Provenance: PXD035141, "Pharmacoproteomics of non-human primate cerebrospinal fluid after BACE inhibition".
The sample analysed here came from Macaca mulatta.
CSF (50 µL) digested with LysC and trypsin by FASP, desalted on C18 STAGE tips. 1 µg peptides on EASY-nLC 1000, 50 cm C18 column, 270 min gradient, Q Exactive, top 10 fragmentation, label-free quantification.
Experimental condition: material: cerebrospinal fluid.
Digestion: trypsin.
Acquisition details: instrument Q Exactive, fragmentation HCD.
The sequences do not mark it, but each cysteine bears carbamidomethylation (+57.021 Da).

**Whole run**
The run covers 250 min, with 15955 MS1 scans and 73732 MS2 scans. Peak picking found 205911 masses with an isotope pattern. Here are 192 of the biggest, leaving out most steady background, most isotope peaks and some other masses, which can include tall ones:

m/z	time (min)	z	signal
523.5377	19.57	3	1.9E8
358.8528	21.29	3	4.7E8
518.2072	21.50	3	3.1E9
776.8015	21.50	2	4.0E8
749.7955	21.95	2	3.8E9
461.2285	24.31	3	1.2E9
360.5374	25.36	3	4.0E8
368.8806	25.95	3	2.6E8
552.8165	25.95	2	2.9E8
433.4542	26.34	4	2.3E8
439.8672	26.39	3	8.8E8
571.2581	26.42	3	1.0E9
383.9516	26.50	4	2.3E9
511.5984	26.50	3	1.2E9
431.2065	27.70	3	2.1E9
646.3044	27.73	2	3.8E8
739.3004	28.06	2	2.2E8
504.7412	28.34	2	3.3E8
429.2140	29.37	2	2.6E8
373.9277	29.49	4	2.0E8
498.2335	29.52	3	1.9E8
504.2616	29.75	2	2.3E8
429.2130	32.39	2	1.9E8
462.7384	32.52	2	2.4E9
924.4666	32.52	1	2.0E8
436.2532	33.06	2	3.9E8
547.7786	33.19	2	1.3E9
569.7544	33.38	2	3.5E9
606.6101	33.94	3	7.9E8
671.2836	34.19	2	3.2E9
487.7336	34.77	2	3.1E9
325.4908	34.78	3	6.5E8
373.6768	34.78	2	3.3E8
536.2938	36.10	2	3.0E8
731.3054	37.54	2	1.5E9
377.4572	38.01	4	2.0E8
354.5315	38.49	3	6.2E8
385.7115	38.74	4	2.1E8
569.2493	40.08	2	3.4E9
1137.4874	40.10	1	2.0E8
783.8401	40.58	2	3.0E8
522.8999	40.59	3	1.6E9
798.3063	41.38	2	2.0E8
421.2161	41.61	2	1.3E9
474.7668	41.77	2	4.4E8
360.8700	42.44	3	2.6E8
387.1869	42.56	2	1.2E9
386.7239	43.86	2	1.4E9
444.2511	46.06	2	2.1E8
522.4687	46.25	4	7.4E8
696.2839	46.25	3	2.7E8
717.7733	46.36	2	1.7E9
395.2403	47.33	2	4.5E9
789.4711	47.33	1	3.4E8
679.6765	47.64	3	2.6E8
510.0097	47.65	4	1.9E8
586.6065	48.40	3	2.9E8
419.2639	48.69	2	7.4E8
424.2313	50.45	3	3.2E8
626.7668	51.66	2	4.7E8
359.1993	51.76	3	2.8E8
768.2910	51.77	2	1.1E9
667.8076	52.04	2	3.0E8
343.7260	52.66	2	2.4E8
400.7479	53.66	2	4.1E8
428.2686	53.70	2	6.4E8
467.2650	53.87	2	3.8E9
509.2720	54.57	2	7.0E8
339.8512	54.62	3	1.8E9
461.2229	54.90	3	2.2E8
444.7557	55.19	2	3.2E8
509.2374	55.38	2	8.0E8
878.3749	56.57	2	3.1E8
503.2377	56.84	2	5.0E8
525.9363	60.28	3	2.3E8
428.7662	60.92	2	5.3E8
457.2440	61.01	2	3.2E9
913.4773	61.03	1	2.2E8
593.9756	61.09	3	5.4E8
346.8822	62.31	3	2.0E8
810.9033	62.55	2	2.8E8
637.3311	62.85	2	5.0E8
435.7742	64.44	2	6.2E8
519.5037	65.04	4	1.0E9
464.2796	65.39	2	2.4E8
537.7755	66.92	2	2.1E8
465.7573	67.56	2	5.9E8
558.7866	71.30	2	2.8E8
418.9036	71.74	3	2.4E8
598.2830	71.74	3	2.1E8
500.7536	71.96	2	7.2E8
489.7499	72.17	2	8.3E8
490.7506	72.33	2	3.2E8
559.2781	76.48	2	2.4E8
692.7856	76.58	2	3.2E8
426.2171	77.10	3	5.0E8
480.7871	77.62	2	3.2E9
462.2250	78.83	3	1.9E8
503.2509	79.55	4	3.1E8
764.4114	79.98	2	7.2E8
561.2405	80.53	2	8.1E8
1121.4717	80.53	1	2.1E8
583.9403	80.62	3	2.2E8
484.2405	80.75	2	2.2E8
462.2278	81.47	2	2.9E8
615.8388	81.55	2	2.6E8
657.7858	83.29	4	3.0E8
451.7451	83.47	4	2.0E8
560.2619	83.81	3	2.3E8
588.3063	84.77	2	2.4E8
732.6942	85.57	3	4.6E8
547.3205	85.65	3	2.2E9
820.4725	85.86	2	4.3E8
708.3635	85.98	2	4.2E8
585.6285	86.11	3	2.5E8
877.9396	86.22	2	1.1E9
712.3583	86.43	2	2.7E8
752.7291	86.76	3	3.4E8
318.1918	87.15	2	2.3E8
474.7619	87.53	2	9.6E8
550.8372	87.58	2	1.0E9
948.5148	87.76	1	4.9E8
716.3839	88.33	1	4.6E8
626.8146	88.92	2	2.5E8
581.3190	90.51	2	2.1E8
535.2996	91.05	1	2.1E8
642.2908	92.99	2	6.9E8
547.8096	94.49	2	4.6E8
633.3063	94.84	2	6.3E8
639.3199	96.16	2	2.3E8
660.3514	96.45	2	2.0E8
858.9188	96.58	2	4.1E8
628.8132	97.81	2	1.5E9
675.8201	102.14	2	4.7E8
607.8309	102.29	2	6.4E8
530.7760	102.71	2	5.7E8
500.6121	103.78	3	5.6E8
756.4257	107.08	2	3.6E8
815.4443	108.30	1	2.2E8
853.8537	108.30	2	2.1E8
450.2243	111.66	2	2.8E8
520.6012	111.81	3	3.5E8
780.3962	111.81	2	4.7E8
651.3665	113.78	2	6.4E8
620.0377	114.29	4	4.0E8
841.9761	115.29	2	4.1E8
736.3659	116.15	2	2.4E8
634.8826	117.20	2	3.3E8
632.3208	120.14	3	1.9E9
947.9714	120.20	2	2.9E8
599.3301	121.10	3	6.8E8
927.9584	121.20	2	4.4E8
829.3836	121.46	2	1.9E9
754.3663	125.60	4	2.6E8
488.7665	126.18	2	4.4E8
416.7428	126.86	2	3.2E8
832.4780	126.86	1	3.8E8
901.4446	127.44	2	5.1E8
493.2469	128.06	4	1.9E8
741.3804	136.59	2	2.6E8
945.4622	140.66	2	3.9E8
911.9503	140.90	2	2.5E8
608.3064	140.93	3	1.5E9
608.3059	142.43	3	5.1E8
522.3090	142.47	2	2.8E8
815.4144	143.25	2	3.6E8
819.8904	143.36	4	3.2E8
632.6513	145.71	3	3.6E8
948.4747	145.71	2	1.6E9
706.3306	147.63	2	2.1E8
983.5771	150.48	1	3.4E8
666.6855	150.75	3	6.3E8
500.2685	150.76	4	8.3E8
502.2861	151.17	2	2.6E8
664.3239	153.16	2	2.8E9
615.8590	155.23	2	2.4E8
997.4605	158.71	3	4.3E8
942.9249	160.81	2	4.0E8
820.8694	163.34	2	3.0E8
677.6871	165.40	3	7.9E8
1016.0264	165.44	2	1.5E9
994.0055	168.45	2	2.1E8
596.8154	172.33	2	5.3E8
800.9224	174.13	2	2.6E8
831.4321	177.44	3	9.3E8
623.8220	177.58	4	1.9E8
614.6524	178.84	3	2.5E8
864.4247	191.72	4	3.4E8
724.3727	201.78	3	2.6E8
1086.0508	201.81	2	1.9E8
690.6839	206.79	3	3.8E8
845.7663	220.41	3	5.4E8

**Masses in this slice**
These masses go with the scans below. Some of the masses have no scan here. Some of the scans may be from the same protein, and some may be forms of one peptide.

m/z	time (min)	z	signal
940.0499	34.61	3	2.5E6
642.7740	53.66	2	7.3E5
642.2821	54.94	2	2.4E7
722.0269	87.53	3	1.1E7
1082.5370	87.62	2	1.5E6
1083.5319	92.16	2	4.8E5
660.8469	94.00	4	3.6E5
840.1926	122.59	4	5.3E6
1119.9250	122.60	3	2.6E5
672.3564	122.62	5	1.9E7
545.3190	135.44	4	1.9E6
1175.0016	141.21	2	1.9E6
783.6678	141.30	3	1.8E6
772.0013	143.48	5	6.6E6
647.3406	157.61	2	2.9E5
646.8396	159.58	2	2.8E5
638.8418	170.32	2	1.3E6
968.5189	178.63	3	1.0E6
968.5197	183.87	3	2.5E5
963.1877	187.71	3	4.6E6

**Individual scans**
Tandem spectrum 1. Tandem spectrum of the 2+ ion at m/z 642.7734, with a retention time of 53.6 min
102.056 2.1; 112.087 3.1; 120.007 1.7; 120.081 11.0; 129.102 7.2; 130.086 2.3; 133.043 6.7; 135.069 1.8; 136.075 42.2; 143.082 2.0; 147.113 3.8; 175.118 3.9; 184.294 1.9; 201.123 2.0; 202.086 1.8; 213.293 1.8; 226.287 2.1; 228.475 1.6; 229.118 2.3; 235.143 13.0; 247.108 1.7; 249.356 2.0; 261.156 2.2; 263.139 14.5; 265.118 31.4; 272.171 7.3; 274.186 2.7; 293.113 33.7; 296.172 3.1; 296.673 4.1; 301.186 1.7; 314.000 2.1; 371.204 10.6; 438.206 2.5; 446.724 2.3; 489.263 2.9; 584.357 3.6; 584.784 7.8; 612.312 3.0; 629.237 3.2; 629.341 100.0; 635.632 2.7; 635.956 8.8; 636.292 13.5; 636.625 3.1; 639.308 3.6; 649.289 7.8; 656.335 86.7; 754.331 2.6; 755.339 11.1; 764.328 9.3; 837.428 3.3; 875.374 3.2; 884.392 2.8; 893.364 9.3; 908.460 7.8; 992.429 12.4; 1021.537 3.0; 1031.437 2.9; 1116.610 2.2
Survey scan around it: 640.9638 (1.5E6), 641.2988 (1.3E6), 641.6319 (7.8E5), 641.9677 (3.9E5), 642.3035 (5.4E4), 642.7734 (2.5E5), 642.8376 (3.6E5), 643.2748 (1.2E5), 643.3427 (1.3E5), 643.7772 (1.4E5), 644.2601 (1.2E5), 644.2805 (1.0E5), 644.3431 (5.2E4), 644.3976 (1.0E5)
What each peak is: 102.056 is E immonium, 129.102 is y1-18, 130.086 is y1-17, 133.043 is C(cam) immonium, 136.075 is Y immonium, 147.113 is y1, 261.156 is y2, 265.118 is a2, 293.113 is b2, 489.263 is y4, 649.289 is y5, 764.328 is y6, 893.364 is y7, 992.429 is y8
Likeliest peptide: YEVEN[Deamidated]CLDNK (firm)
From: Alpha-2-macroglobulin (A2M, I0FKF5)

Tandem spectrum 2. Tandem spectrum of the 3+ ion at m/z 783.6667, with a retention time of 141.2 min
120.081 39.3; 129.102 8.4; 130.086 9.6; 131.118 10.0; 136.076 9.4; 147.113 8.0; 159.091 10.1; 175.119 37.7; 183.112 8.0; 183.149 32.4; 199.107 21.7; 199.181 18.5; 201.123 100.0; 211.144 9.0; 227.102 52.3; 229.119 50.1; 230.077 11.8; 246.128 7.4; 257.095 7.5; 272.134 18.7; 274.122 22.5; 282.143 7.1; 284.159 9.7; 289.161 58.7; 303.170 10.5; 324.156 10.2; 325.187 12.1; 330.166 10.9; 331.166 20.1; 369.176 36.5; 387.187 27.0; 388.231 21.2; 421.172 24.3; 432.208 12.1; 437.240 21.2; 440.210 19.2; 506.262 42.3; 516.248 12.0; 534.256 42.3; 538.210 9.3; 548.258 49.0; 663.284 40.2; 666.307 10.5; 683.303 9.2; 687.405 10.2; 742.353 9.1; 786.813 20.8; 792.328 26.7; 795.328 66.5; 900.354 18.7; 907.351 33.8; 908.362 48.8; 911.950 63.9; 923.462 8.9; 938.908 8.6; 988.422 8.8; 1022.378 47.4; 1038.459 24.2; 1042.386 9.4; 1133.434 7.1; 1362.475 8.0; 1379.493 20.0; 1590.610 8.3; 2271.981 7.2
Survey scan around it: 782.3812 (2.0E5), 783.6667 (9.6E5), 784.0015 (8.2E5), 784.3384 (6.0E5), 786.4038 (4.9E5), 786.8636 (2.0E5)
What each peak is: 120.081 is F immonium, 175.119 is y1, 183.149 is int. PL-28, 199.107 is int. PE-28, 201.123 is a2, 211.144 is int. PL, 227.102 is int. PE, 229.119 is b2, 230.077 is int. ND, 272.134 is y2-17, 289.161 is y2, 324.156 is int. PEP, 325.187 is int. PLN, 330.166 is b3, 369.176 is b4-18, 387.187 is b4, 388.231 is y3, 437.240 is int. PEPL, 440.210 is int. PLND, 506.262 is a5, 516.248 is b5-18, 534.256 is b5, 548.258 is y4, 663.284 is y5, 666.307 is int. PEPLND, 683.303 is int. PLNDQD, 786.813 is y13-17(2+), 792.328 is y6, 795.328 is y13(2+), 907.351 is y7, 908.362 is y15(2+), 1022.378 is y8, 1362.475 is y11-17, 1379.493 is y11
Likeliest peptide: DLTGFPEPLNDQDDEDCVNR (firm)
From: Alpha-2-macroglobulin (A2M, I0FKF5)

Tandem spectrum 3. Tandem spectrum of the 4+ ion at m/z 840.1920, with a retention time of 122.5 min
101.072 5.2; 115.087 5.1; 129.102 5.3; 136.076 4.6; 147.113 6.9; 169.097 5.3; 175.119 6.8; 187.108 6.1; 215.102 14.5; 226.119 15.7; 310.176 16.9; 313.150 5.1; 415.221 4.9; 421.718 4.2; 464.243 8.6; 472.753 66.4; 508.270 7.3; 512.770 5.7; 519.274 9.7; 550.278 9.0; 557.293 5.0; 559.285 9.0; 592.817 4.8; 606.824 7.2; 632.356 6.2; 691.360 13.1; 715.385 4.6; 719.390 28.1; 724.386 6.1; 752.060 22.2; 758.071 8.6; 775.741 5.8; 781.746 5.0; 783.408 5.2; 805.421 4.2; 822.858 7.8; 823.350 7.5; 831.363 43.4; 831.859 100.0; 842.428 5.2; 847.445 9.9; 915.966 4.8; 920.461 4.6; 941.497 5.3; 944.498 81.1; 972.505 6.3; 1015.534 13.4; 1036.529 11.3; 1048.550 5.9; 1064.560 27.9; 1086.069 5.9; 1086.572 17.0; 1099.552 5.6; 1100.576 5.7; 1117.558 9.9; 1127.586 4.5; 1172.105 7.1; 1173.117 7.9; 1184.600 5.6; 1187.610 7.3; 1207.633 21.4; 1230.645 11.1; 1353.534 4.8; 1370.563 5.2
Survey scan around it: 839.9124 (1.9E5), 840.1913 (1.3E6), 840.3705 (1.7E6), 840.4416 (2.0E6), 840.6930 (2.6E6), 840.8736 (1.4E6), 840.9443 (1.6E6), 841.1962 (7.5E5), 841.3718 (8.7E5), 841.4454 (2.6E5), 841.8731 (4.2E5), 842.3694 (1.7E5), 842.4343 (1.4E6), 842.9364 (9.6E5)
What each peak is: 101.072 is Q immonium, 169.097 is int. PA, 175.119 is y1, 187.108 is a2, 215.102 is b2, 226.119 is int. PQ, 310.176 is b3-18, 313.150 is int. PSQ, 415.221 is b4, 464.243 is y8-17(2+), 472.753 is y8(2+), 508.270 is y9(2+), 519.274 is y4, 550.278 is b10-18(2+), 559.285 is b10(2+), 606.824 is b11-18(2+), 632.356 is y5, 691.360 is b19(3+), 719.390 is y6, 724.386 is b20(3+), 758.071 is b21(3+), 781.746 is b22(3+), 805.421 is b23(3+), 847.445 is y7, 915.966 is b17(2+), 944.498 is y8, 972.505 is b18(2+), 1015.534 is y9, 1036.529 is b19(2+), 1048.550 is y29(3+), 1064.560 is y20(2+), 1086.069 is b20(2+), 1086.572 is y10, 1099.552 is b10-18, 1117.558 is b10, 1127.586 is b21-18(2+), 1172.105 is b22(2+), 1187.610 is y11, 1207.633 is b23(2+), 1230.645 is b11
Likeliest peptide: VDLSFRPSQSLPASHAHLQVTAAPQSLCALR (firm)
From: Alpha-2-macroglobulin (A2M, I0FKF5)

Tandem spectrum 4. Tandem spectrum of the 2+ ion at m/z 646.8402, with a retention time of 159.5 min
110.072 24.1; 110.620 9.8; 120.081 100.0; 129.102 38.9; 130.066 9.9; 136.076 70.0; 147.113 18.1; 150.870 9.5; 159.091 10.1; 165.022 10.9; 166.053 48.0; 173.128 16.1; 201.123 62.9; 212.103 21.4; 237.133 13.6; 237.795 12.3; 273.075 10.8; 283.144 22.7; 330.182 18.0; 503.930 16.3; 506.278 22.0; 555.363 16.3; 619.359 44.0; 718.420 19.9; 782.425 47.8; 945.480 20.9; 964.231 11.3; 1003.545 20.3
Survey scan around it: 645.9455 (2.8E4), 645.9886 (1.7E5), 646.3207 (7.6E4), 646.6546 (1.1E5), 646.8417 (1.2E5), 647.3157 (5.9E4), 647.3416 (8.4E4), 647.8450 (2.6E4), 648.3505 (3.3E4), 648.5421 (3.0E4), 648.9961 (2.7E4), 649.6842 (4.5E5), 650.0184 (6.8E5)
What each peak is: 120.081 is F immonium, 136.076 is Y immonium, 173.128 is a2, 201.123 is b2, 330.182 is b3-18, 506.278 is y4, 555.363 is y5-64, 619.359 is y5, 718.420 is y6-64, 782.425 is y6, 945.480 is y7
Likeliest peptide: LSFYYLIM[Oxidation]AR (firm)
From: Alpha-2-macroglobulin (A2M, I0FKF5)

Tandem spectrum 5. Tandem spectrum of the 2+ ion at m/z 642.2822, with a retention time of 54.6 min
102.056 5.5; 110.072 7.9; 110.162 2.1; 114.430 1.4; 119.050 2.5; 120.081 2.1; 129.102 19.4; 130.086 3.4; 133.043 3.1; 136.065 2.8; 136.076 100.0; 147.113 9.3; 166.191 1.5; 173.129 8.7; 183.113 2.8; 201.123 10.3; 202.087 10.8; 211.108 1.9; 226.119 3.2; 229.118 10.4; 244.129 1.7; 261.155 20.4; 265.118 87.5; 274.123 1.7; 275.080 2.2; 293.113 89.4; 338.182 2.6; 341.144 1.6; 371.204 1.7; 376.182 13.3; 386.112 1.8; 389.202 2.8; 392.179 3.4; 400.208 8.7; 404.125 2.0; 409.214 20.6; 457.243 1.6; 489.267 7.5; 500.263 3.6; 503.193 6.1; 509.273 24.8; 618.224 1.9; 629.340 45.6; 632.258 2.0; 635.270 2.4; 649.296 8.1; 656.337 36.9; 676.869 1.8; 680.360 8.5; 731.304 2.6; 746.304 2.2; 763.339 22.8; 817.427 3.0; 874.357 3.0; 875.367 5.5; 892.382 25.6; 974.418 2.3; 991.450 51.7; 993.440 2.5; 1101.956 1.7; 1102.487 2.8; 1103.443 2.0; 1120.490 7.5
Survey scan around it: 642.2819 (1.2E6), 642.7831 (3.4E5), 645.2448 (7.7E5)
Compared with scan 1, this peptide measures about 0.98 Da lighter. Recurring here: scan 1's b2, y1, y2, y4 and y5. Shifted by that mass: that scan's y6 to 763.339, y7 to 892.382, y8 to 991.450.
What each peak is: 102.056 is E immonium, 129.102 is y1-18, 130.086 is y1-17, 133.043 is C(cam) immonium, 136.076 is Y immonium, 147.113 is y1, 201.123 is int. EV-28, 211.108 is int. EV-18, 229.118 is int. EV, 244.129 is y2-17, 261.155 is y2, 265.118 is a2, 274.123 is int. CL, 275.080 is int. NC, 293.113 is b2, 376.182 is y3, 386.112 is int. ENC-18, 392.179 is b3, 404.125 is int. ENC, 489.267 is y4, 503.193 is int. VENC, 635.270 is b5, 649.296 is y5, 763.339 is y6, 892.382 is y7, 974.418 is y8-17, 991.450 is y8, 1102.487 is y9-18, 1120.490 is y9
Likeliest peptide: YEVENCLDNK (firm)
From: Alpha-2-macroglobulin (A2M, I0FKF5)

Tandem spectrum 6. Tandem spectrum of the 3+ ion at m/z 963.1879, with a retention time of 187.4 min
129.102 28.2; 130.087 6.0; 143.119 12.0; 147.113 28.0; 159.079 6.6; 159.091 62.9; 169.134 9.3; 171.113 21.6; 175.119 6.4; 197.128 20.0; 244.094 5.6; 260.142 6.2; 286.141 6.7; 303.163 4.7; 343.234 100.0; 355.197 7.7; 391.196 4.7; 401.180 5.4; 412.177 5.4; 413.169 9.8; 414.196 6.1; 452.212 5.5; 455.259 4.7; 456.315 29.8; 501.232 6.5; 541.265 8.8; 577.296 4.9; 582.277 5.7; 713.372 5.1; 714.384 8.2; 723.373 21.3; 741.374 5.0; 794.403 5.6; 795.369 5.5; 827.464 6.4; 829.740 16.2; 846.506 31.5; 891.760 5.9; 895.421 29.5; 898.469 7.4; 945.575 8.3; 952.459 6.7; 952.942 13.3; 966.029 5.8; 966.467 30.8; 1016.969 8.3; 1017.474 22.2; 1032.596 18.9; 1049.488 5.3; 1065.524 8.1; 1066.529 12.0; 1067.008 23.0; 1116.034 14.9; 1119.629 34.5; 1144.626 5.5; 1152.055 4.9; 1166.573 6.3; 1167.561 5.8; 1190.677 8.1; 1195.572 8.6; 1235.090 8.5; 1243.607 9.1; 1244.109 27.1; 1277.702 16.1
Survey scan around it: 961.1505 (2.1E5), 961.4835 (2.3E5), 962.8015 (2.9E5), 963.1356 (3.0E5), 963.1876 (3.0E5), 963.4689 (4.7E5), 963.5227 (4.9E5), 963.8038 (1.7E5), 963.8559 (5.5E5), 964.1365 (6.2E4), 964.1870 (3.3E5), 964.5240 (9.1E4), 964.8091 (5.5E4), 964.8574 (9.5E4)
What each peak is: 129.102 is y1-18, 130.087 is y1-17, 143.119 is a2, 147.113 is y1, 169.134 is int. PV-28, 171.113 is b2, 197.128 is int. PV, 244.094 is int. DQ, 260.142 is int. MK, 286.141 is b3, 343.234 is y3, 391.196 is int. YNL, 414.196 is b4, 456.315 is y4, 501.232 is b5, 582.277 is b6-18, 713.372 is b7, 846.506 is y7, 945.575 is y8, 966.029 is y18(2+), 1032.596 is y9, 1119.629 is y10, 1144.626 is y21(2+), 1190.677 is y11, 1277.702 is y12
Likeliest peptide: AVDQSVLLMKPDAELSASSVYNLLPVK (firm)
From: Alpha-2-macroglobulin (A2M, I0FKF5)

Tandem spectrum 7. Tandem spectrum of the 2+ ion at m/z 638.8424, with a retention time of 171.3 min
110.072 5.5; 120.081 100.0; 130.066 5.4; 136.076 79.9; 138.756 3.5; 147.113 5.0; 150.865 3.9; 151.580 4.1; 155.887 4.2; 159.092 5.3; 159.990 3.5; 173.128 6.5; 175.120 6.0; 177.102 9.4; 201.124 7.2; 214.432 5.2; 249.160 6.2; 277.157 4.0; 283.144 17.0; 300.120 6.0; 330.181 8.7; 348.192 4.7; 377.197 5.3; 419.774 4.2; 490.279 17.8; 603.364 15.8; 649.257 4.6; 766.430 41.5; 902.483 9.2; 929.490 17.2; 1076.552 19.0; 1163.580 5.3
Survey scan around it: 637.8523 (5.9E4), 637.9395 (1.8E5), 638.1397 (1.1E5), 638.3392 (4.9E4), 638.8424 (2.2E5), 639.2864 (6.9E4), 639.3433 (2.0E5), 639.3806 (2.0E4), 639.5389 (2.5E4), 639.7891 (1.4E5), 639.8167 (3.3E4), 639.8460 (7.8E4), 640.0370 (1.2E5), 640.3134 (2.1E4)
Compared with scan 4, the neutral mass is about 16.00 Da lighter. The peaks in common include that scan's b2. Shifted by that mass: scan 4's y4 to 490.279, y5 to 603.364, y6 to 766.430, y7 to 929.490.
What each peak is: 120.081 is F immonium, 136.076 is Y immonium, 173.128 is a2, 175.120 is y1, 201.124 is b2, 330.181 is b3-18, 348.192 is b3, 377.197 is y3, 490.279 is y4, 603.364 is y5, 766.430 is y6, 929.490 is y7, 1076.552 is y8, 1163.580 is y9
Likeliest peptide: LSFYYLIMAR (firm)
From: Alpha-2-macroglobulin (A2M, I0FKF5)

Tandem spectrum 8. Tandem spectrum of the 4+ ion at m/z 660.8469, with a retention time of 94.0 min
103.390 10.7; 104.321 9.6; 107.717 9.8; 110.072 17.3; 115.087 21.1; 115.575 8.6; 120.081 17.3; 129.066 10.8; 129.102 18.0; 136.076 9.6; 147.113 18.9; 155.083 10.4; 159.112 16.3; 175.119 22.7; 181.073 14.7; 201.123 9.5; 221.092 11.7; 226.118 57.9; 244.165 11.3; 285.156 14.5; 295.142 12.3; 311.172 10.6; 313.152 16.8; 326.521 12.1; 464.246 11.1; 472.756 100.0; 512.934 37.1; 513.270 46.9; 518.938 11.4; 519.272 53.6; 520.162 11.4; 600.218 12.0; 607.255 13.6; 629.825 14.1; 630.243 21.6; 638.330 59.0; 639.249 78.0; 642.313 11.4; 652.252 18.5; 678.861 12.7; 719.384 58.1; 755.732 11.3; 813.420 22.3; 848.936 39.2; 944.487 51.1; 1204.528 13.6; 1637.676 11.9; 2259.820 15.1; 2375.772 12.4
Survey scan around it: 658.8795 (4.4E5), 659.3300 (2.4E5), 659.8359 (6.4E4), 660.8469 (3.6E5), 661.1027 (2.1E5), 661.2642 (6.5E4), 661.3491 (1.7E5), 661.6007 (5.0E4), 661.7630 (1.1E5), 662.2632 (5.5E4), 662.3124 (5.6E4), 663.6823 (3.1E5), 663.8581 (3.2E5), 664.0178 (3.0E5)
Compared with scan 3, this peptide measures about 717.38 Da lighter. The peaks in common include that scan's y1, y4, y6, y8 and y8(2+). Moved by the same mass, divided by the ion's charge: scan 3's b11 to 513.270 (b5 here), b21(3+) to 518.938 (b15(3+) here), b22(2+) to 813.420 (b16(2+) here), b23(2+) to 848.936 (b17(2+) here).
What each peak is: 110.072 is H immonium, 175.119 is y1, 201.123 is int. SL, 226.118 is int. PQ, 285.156 is a3, 295.142 is b3-18, 313.152 is b3, 464.246 is y8-17(2+), 472.756 is y8(2+), 513.270 is b5, 518.938 is b15(3+), 519.272 is y4, 719.384 is y6, 813.420 is b16(2+), 848.936 is b17(2+), 944.487 is y8
Likeliest peptide: PSQSLPASHAHLQVTAAPQSLCALR (good)
From: Alpha-2-macroglobulin (A2M, I0FKF5)

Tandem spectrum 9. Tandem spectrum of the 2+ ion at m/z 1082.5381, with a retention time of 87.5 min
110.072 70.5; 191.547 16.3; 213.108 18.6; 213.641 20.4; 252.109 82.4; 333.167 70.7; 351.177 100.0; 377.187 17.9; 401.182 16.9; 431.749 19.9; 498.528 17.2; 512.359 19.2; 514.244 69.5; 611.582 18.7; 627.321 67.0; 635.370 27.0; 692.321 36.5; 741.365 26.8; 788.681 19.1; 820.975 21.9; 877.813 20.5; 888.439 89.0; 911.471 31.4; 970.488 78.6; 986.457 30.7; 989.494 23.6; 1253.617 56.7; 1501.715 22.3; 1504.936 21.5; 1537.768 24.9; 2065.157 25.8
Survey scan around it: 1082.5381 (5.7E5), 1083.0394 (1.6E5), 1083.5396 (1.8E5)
What each peak is: 110.072 is H immonium, 252.109 is b2, 333.167 is b3-18, 351.177 is b3, 514.244 is b4, 627.321 is b5, 692.321 is y6, 741.365 is b6, 888.439 is y8, 911.471 is b8, 989.494 is y9, 1253.617 is y11, 1537.768 is y14
Likeliest peptide: HNVYINGITYTPVSNTNEK (firm)
From: Alpha-2-macroglobulin (A2M, I0FKF5)

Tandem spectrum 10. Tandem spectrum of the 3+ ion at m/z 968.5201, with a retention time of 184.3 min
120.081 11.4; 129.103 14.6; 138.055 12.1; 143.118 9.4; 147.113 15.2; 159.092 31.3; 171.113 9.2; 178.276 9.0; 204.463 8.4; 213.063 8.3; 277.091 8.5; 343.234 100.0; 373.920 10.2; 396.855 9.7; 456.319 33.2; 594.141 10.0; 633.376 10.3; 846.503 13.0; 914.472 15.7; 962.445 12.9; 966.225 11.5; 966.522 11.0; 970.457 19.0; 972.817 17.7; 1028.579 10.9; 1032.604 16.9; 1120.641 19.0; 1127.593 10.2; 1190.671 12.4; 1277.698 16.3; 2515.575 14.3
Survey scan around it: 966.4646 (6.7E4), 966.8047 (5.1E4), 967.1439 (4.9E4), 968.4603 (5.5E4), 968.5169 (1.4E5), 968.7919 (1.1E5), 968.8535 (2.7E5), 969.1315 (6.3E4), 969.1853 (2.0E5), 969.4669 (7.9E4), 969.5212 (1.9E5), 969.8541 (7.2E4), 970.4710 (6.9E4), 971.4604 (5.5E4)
Compared with scan 6, the neutral mass is about 16.00 Da heavier. Recurring here: that scan's b2, y1, y3, y4, y7, y9, y11 and y12.
What each peak is: 129.103 is y1-18, 143.118 is a2, 147.113 is y1, 171.113 is b2, 343.234 is y3, 456.319 is y4, 846.503 is y7, 1032.604 is y9, 1190.671 is y11, 1277.698 is y12
Likeliest peptide: AVDQSVLLM[Oxidation]KPDAELSASSVYNLLPVK (good)
From: Alpha-2-macroglobulin (A2M, I0FKF5)

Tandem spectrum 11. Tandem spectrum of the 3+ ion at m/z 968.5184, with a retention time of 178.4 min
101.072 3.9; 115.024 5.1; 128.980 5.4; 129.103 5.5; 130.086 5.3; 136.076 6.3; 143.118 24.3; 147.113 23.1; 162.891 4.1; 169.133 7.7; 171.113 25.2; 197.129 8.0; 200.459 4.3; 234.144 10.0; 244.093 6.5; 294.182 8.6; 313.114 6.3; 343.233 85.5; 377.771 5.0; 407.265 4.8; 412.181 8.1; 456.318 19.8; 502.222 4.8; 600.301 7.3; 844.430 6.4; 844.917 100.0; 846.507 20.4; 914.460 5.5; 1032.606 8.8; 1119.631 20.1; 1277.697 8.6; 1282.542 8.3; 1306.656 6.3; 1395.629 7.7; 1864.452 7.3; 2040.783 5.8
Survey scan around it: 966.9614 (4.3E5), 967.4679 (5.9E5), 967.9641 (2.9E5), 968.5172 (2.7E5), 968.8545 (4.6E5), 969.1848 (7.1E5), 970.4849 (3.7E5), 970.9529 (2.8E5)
Same precursor as scan 10, but 6 min earlier. The peaks in common include scan 10's b2, y1, y3, y4, y7, y9 and y12.
What each peak is: 101.072 is Q immonium, 129.103 is y1-18, 130.086 is y1-17, 136.076 is Y immonium, 143.118 is a2, 147.113 is y1, 169.133 is int. PV-28, 171.113 is b2, 197.129 is int. PV, 244.093 is int. DQ, 343.233 is y3, 456.318 is y4, 600.301 is b6, 846.507 is y7, 1032.606 is y9, 1119.631 is y10, 1277.697 is y12
Likeliest peptide: AVDQSVLLM[Oxidation]KPDAELSASSVYNLLPVK (good)
From: Alpha-2-macroglobulin (A2M, I0FKF5)

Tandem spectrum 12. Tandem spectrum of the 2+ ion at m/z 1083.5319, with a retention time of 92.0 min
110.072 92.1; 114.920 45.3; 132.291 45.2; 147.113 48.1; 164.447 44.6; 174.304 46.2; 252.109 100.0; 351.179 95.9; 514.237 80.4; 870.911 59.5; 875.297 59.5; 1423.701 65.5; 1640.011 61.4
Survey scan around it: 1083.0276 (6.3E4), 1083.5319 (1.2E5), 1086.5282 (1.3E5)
What each peak is: 110.072 is H immonium, 147.113 is y1, 252.109 is b2, 351.179 is b3, 514.237 is b4, 1423.701 is y13
Likeliest peptide: HNVYIN[Deamidated]GITYTPVSNTNEK at M+1 (fair)
From: Alpha-2-macroglobulin (A2M, I0FKF5), if the peptide is right

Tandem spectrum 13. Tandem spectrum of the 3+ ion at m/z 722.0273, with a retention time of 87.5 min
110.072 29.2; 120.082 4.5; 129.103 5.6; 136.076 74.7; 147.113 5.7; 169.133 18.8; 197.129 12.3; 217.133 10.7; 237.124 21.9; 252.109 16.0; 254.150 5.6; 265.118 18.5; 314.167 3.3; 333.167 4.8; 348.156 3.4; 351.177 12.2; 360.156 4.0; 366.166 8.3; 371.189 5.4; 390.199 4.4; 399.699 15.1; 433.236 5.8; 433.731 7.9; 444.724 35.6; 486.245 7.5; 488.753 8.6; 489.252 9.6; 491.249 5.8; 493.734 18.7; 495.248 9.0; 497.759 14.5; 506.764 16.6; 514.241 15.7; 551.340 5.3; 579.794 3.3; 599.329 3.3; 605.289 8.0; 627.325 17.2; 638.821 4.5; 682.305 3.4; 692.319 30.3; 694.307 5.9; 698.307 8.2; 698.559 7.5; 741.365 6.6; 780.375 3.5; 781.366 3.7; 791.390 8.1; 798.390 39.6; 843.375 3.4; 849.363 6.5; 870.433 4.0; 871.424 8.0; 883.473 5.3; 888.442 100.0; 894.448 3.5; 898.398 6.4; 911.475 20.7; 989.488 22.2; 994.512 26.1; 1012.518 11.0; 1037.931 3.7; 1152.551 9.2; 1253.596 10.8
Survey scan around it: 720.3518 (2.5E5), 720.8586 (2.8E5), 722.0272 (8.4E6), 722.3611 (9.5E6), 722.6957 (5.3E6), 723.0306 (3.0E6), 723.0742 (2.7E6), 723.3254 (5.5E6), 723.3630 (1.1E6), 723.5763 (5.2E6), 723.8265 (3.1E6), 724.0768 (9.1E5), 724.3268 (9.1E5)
The same neutral mass as scan 9, at another charge and at about the same time. Shared peaks include that scan's b4, b5, b6, b8, y6, y8, y9 and y11.
What each peak is: 110.072 is H immonium, 129.103 is y1-18, 136.076 is Y immonium, 147.113 is y1, 169.133 is int. PV-28, 197.129 is int. PV, 237.124 is y4-18(2+), 252.109 is b2, 265.118 is int. TY, 314.167 is b5(2+), 333.167 is b3-18, 348.156 is int. TYT-18, 351.177 is b3, 366.166 is int. TYT, 371.189 is b6(2+), 390.199 is y3, 399.699 is b7(2+), 444.724 is y8(2+), 486.245 is y9-18(2+), 491.249 is y4, 495.248 is y9(2+), 497.759 is b9-18(2+), 506.764 is b9(2+), 514.241 is b4, 599.329 is a5, 605.289 is y5, 627.325 is b5, 638.821 is b11(2+), 692.319 is y6, 741.365 is b6, 780.375 is b7-18, 781.366 is b7-17, 791.390 is y7, 798.390 is b7, 870.433 is y8-18, 871.424 is y8-17, 883.473 is a8, 888.442 is y8, 894.448 is b8-17, 911.475 is b8, 989.488 is y9, 994.512 is b9-18, 1012.518 is b9, 1152.551 is y10, 1253.596 is y11
Likeliest peptide: HNVYINGITYTPVSNTNEK (firm)
From: Alpha-2-macroglobulin (A2M, I0FKF5)

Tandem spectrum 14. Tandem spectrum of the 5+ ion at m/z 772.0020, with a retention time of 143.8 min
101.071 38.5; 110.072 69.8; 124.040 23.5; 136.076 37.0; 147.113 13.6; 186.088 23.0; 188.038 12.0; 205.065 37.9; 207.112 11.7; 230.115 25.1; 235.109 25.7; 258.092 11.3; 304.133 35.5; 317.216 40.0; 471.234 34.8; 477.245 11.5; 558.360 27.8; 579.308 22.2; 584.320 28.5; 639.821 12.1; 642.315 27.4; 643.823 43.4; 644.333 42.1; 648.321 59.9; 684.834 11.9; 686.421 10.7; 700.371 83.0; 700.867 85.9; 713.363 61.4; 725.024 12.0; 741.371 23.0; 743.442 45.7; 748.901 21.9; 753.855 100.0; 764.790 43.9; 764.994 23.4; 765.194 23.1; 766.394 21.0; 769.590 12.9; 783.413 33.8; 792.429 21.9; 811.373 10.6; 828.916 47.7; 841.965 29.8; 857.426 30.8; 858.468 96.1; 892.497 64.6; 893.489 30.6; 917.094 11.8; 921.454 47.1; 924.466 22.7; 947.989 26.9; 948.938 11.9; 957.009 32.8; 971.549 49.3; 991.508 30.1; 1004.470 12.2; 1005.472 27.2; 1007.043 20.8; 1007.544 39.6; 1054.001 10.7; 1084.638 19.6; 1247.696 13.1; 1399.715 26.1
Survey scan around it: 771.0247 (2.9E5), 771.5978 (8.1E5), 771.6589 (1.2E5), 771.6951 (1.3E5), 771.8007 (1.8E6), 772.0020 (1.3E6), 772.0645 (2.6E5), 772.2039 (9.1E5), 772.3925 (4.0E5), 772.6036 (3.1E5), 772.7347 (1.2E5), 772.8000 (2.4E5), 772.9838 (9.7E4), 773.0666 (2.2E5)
What each peak is: 101.071 is Q immonium, 110.072 is H immonium, 136.076 is Y immonium, 147.113 is y1, 186.088 is int. GQ, 207.112 is a2, 230.115 is int. QT, 235.109 is b2, 258.092 is int. PC, 317.216 is y3, 471.234 is b4, 477.245 is int. HLEP, 558.360 is y5, 579.308 is b10(2+), 584.320 is b5, 643.823 is b11(2+), 648.321 is b17(3+), 686.421 is y7, 700.371 is b12(2+), 700.867 is b12(2+) isotope, 713.363 is b6, 743.442 is y8, 748.901 is b13(2+), 792.429 is y15(2+), 828.916 is b14(2+), 841.965 is y16(2+), 857.426 is b15(2+), 858.468 is y9, 892.497 is y17(2+), 921.454 is b16(2+), 971.549 is y10, 1007.043 is y19(2+), 1007.544 is y19(2+) isotope, 1084.638 is y11, 1247.696 is y12
Likeliest peptide: SFVHLEPLPHELPCGQTQTVQAHYILN[Deamidated]GGALQGLK at M+2 (good)
From: Alpha-2-macroglobulin (A2M, I0FKF5)

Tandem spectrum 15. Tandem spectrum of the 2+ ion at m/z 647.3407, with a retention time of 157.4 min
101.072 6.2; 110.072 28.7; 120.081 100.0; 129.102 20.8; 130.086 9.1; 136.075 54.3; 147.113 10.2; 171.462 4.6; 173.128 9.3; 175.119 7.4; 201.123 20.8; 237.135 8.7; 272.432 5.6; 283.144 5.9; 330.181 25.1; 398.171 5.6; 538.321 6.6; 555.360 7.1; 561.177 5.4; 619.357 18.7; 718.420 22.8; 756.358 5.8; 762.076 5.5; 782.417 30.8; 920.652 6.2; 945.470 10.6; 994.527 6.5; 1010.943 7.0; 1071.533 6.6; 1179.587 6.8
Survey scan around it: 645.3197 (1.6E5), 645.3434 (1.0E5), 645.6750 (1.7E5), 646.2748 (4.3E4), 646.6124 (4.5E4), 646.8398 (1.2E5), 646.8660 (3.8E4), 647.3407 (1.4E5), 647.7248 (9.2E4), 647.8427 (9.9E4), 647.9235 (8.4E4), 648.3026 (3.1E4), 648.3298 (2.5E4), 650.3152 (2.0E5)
What each peak is: 120.081 is F immonium, 136.075 is Y immonium, 173.128 is a2, 175.119 is y1, 201.123 is b2, 330.181 is b3-18, 398.171 is int. SFY, 555.360 is y5-64, 619.357 is y5, 718.420 is y6-64, 782.417 is y6, 945.470 is y7, 1179.587 is y9
Likeliest peptide: LSFYYLIM[Oxidation]AR at M+1 (firm)
From: Alpha-2-macroglobulin (A2M, I0FKF5)

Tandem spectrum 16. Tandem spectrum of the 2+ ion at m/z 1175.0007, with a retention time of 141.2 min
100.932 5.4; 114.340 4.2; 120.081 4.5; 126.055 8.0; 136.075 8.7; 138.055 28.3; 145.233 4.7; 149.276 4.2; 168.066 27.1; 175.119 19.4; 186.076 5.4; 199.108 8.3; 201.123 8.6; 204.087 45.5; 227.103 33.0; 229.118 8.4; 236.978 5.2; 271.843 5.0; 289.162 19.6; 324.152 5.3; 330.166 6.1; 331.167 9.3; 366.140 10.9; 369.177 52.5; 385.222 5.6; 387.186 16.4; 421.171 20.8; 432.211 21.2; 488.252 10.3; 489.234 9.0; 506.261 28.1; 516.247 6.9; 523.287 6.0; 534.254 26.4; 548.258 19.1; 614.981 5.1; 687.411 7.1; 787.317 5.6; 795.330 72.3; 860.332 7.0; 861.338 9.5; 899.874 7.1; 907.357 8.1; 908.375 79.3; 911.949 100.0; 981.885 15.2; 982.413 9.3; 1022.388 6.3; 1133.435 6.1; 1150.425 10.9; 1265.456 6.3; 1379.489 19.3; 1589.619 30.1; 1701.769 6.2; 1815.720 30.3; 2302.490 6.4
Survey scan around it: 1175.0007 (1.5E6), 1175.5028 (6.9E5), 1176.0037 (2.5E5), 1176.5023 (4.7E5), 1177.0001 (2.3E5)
Same neutral mass as scan 2, in a different charge state and at about the same time. The peaks in common include that scan's y1, y2, y4, y7, y8, y11, y13(2+) and y15(2+).
What each peak is: 120.081 is F immonium, 175.119 is y1, 199.108 is int. PE-28, 201.123 is a2, 227.103 is int. PE, 229.118 is b2, 289.162 is y2, 324.152 is int. PEP, 330.166 is b3, 369.177 is b4-18, 387.186 is b4, 506.261 is a5, 516.247 is b5-18, 534.254 is b5, 548.258 is y4, 795.330 is y13(2+), 899.874 is y15-17(2+), 907.357 is y7, 908.375 is y15(2+), 1022.388 is y8, 1150.425 is y9, 1265.456 is y10, 1379.489 is y11, 1815.720 is y15
Likeliest peptide: DLTGFPEPLNDQDDEDCVNR (firm)
From: Alpha-2-macroglobulin (A2M, I0FKF5)

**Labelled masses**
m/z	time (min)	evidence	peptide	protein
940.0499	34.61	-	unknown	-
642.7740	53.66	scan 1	YEVEN[Deamidated]CLDNK	A2M
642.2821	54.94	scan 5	YEVENCLDNK	A2M
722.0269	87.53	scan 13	HNVYINGITYTPVSNTNEK	A2M
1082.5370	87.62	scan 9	HNVYINGITYTPVSNTNEK	A2M
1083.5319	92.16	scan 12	HNVYIN[Deamidated]GITYTPVSNTNEK at M+1 (uncertain)	A2M, if the peptide is right
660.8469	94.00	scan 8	PSQSLPASHAHLQVTAAPQSLCALR	A2M
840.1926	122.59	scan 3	VDLSFRPSQSLPASHAHLQVTAAPQSLCALR	A2M
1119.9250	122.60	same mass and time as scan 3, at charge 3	VDLSFRPSQSLPASHAHLQVTAAPQSLCALR	A2M
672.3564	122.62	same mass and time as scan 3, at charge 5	VDLSFRPSQSLPASHAHLQVTAAPQSLCALR	A2M
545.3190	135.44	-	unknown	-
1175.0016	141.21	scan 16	DLTGFPEPLNDQDDEDCVNR	A2M
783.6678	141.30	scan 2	DLTGFPEPLNDQDDEDCVNR	A2M
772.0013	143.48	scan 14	SFVHLEPLPHELPCGQTQTVQAHYILN[Deamidated]GGALQGLK at M+2	A2M
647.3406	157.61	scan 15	LSFYYLIM[Oxidation]AR at M+1	A2M
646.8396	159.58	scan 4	LSFYYLIM[Oxidation]AR	A2M
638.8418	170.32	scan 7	LSFYYLIMAR	A2M
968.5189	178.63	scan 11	AVDQSVLLM[Oxidation]KPDAELSASSVYNLLPVK	A2M
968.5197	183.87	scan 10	AVDQSVLLM[Oxidation]KPDAELSASSVYNLLPVK	A2M
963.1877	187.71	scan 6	AVDQSVLLMKPDAELSASSVYNLLPVK	A2M

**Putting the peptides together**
- Scans 1, 2, 3, 4, 5, 6, 7, 8, 9, 10, 11, 13, 14, 15 and 16: 8 peptides of Alpha-2-macroglobulin (A2M, I0FKF5). These scans cover residues 457-491, 493-502 and 558-664 of its 1474 residues. Scan 12 may belong here too.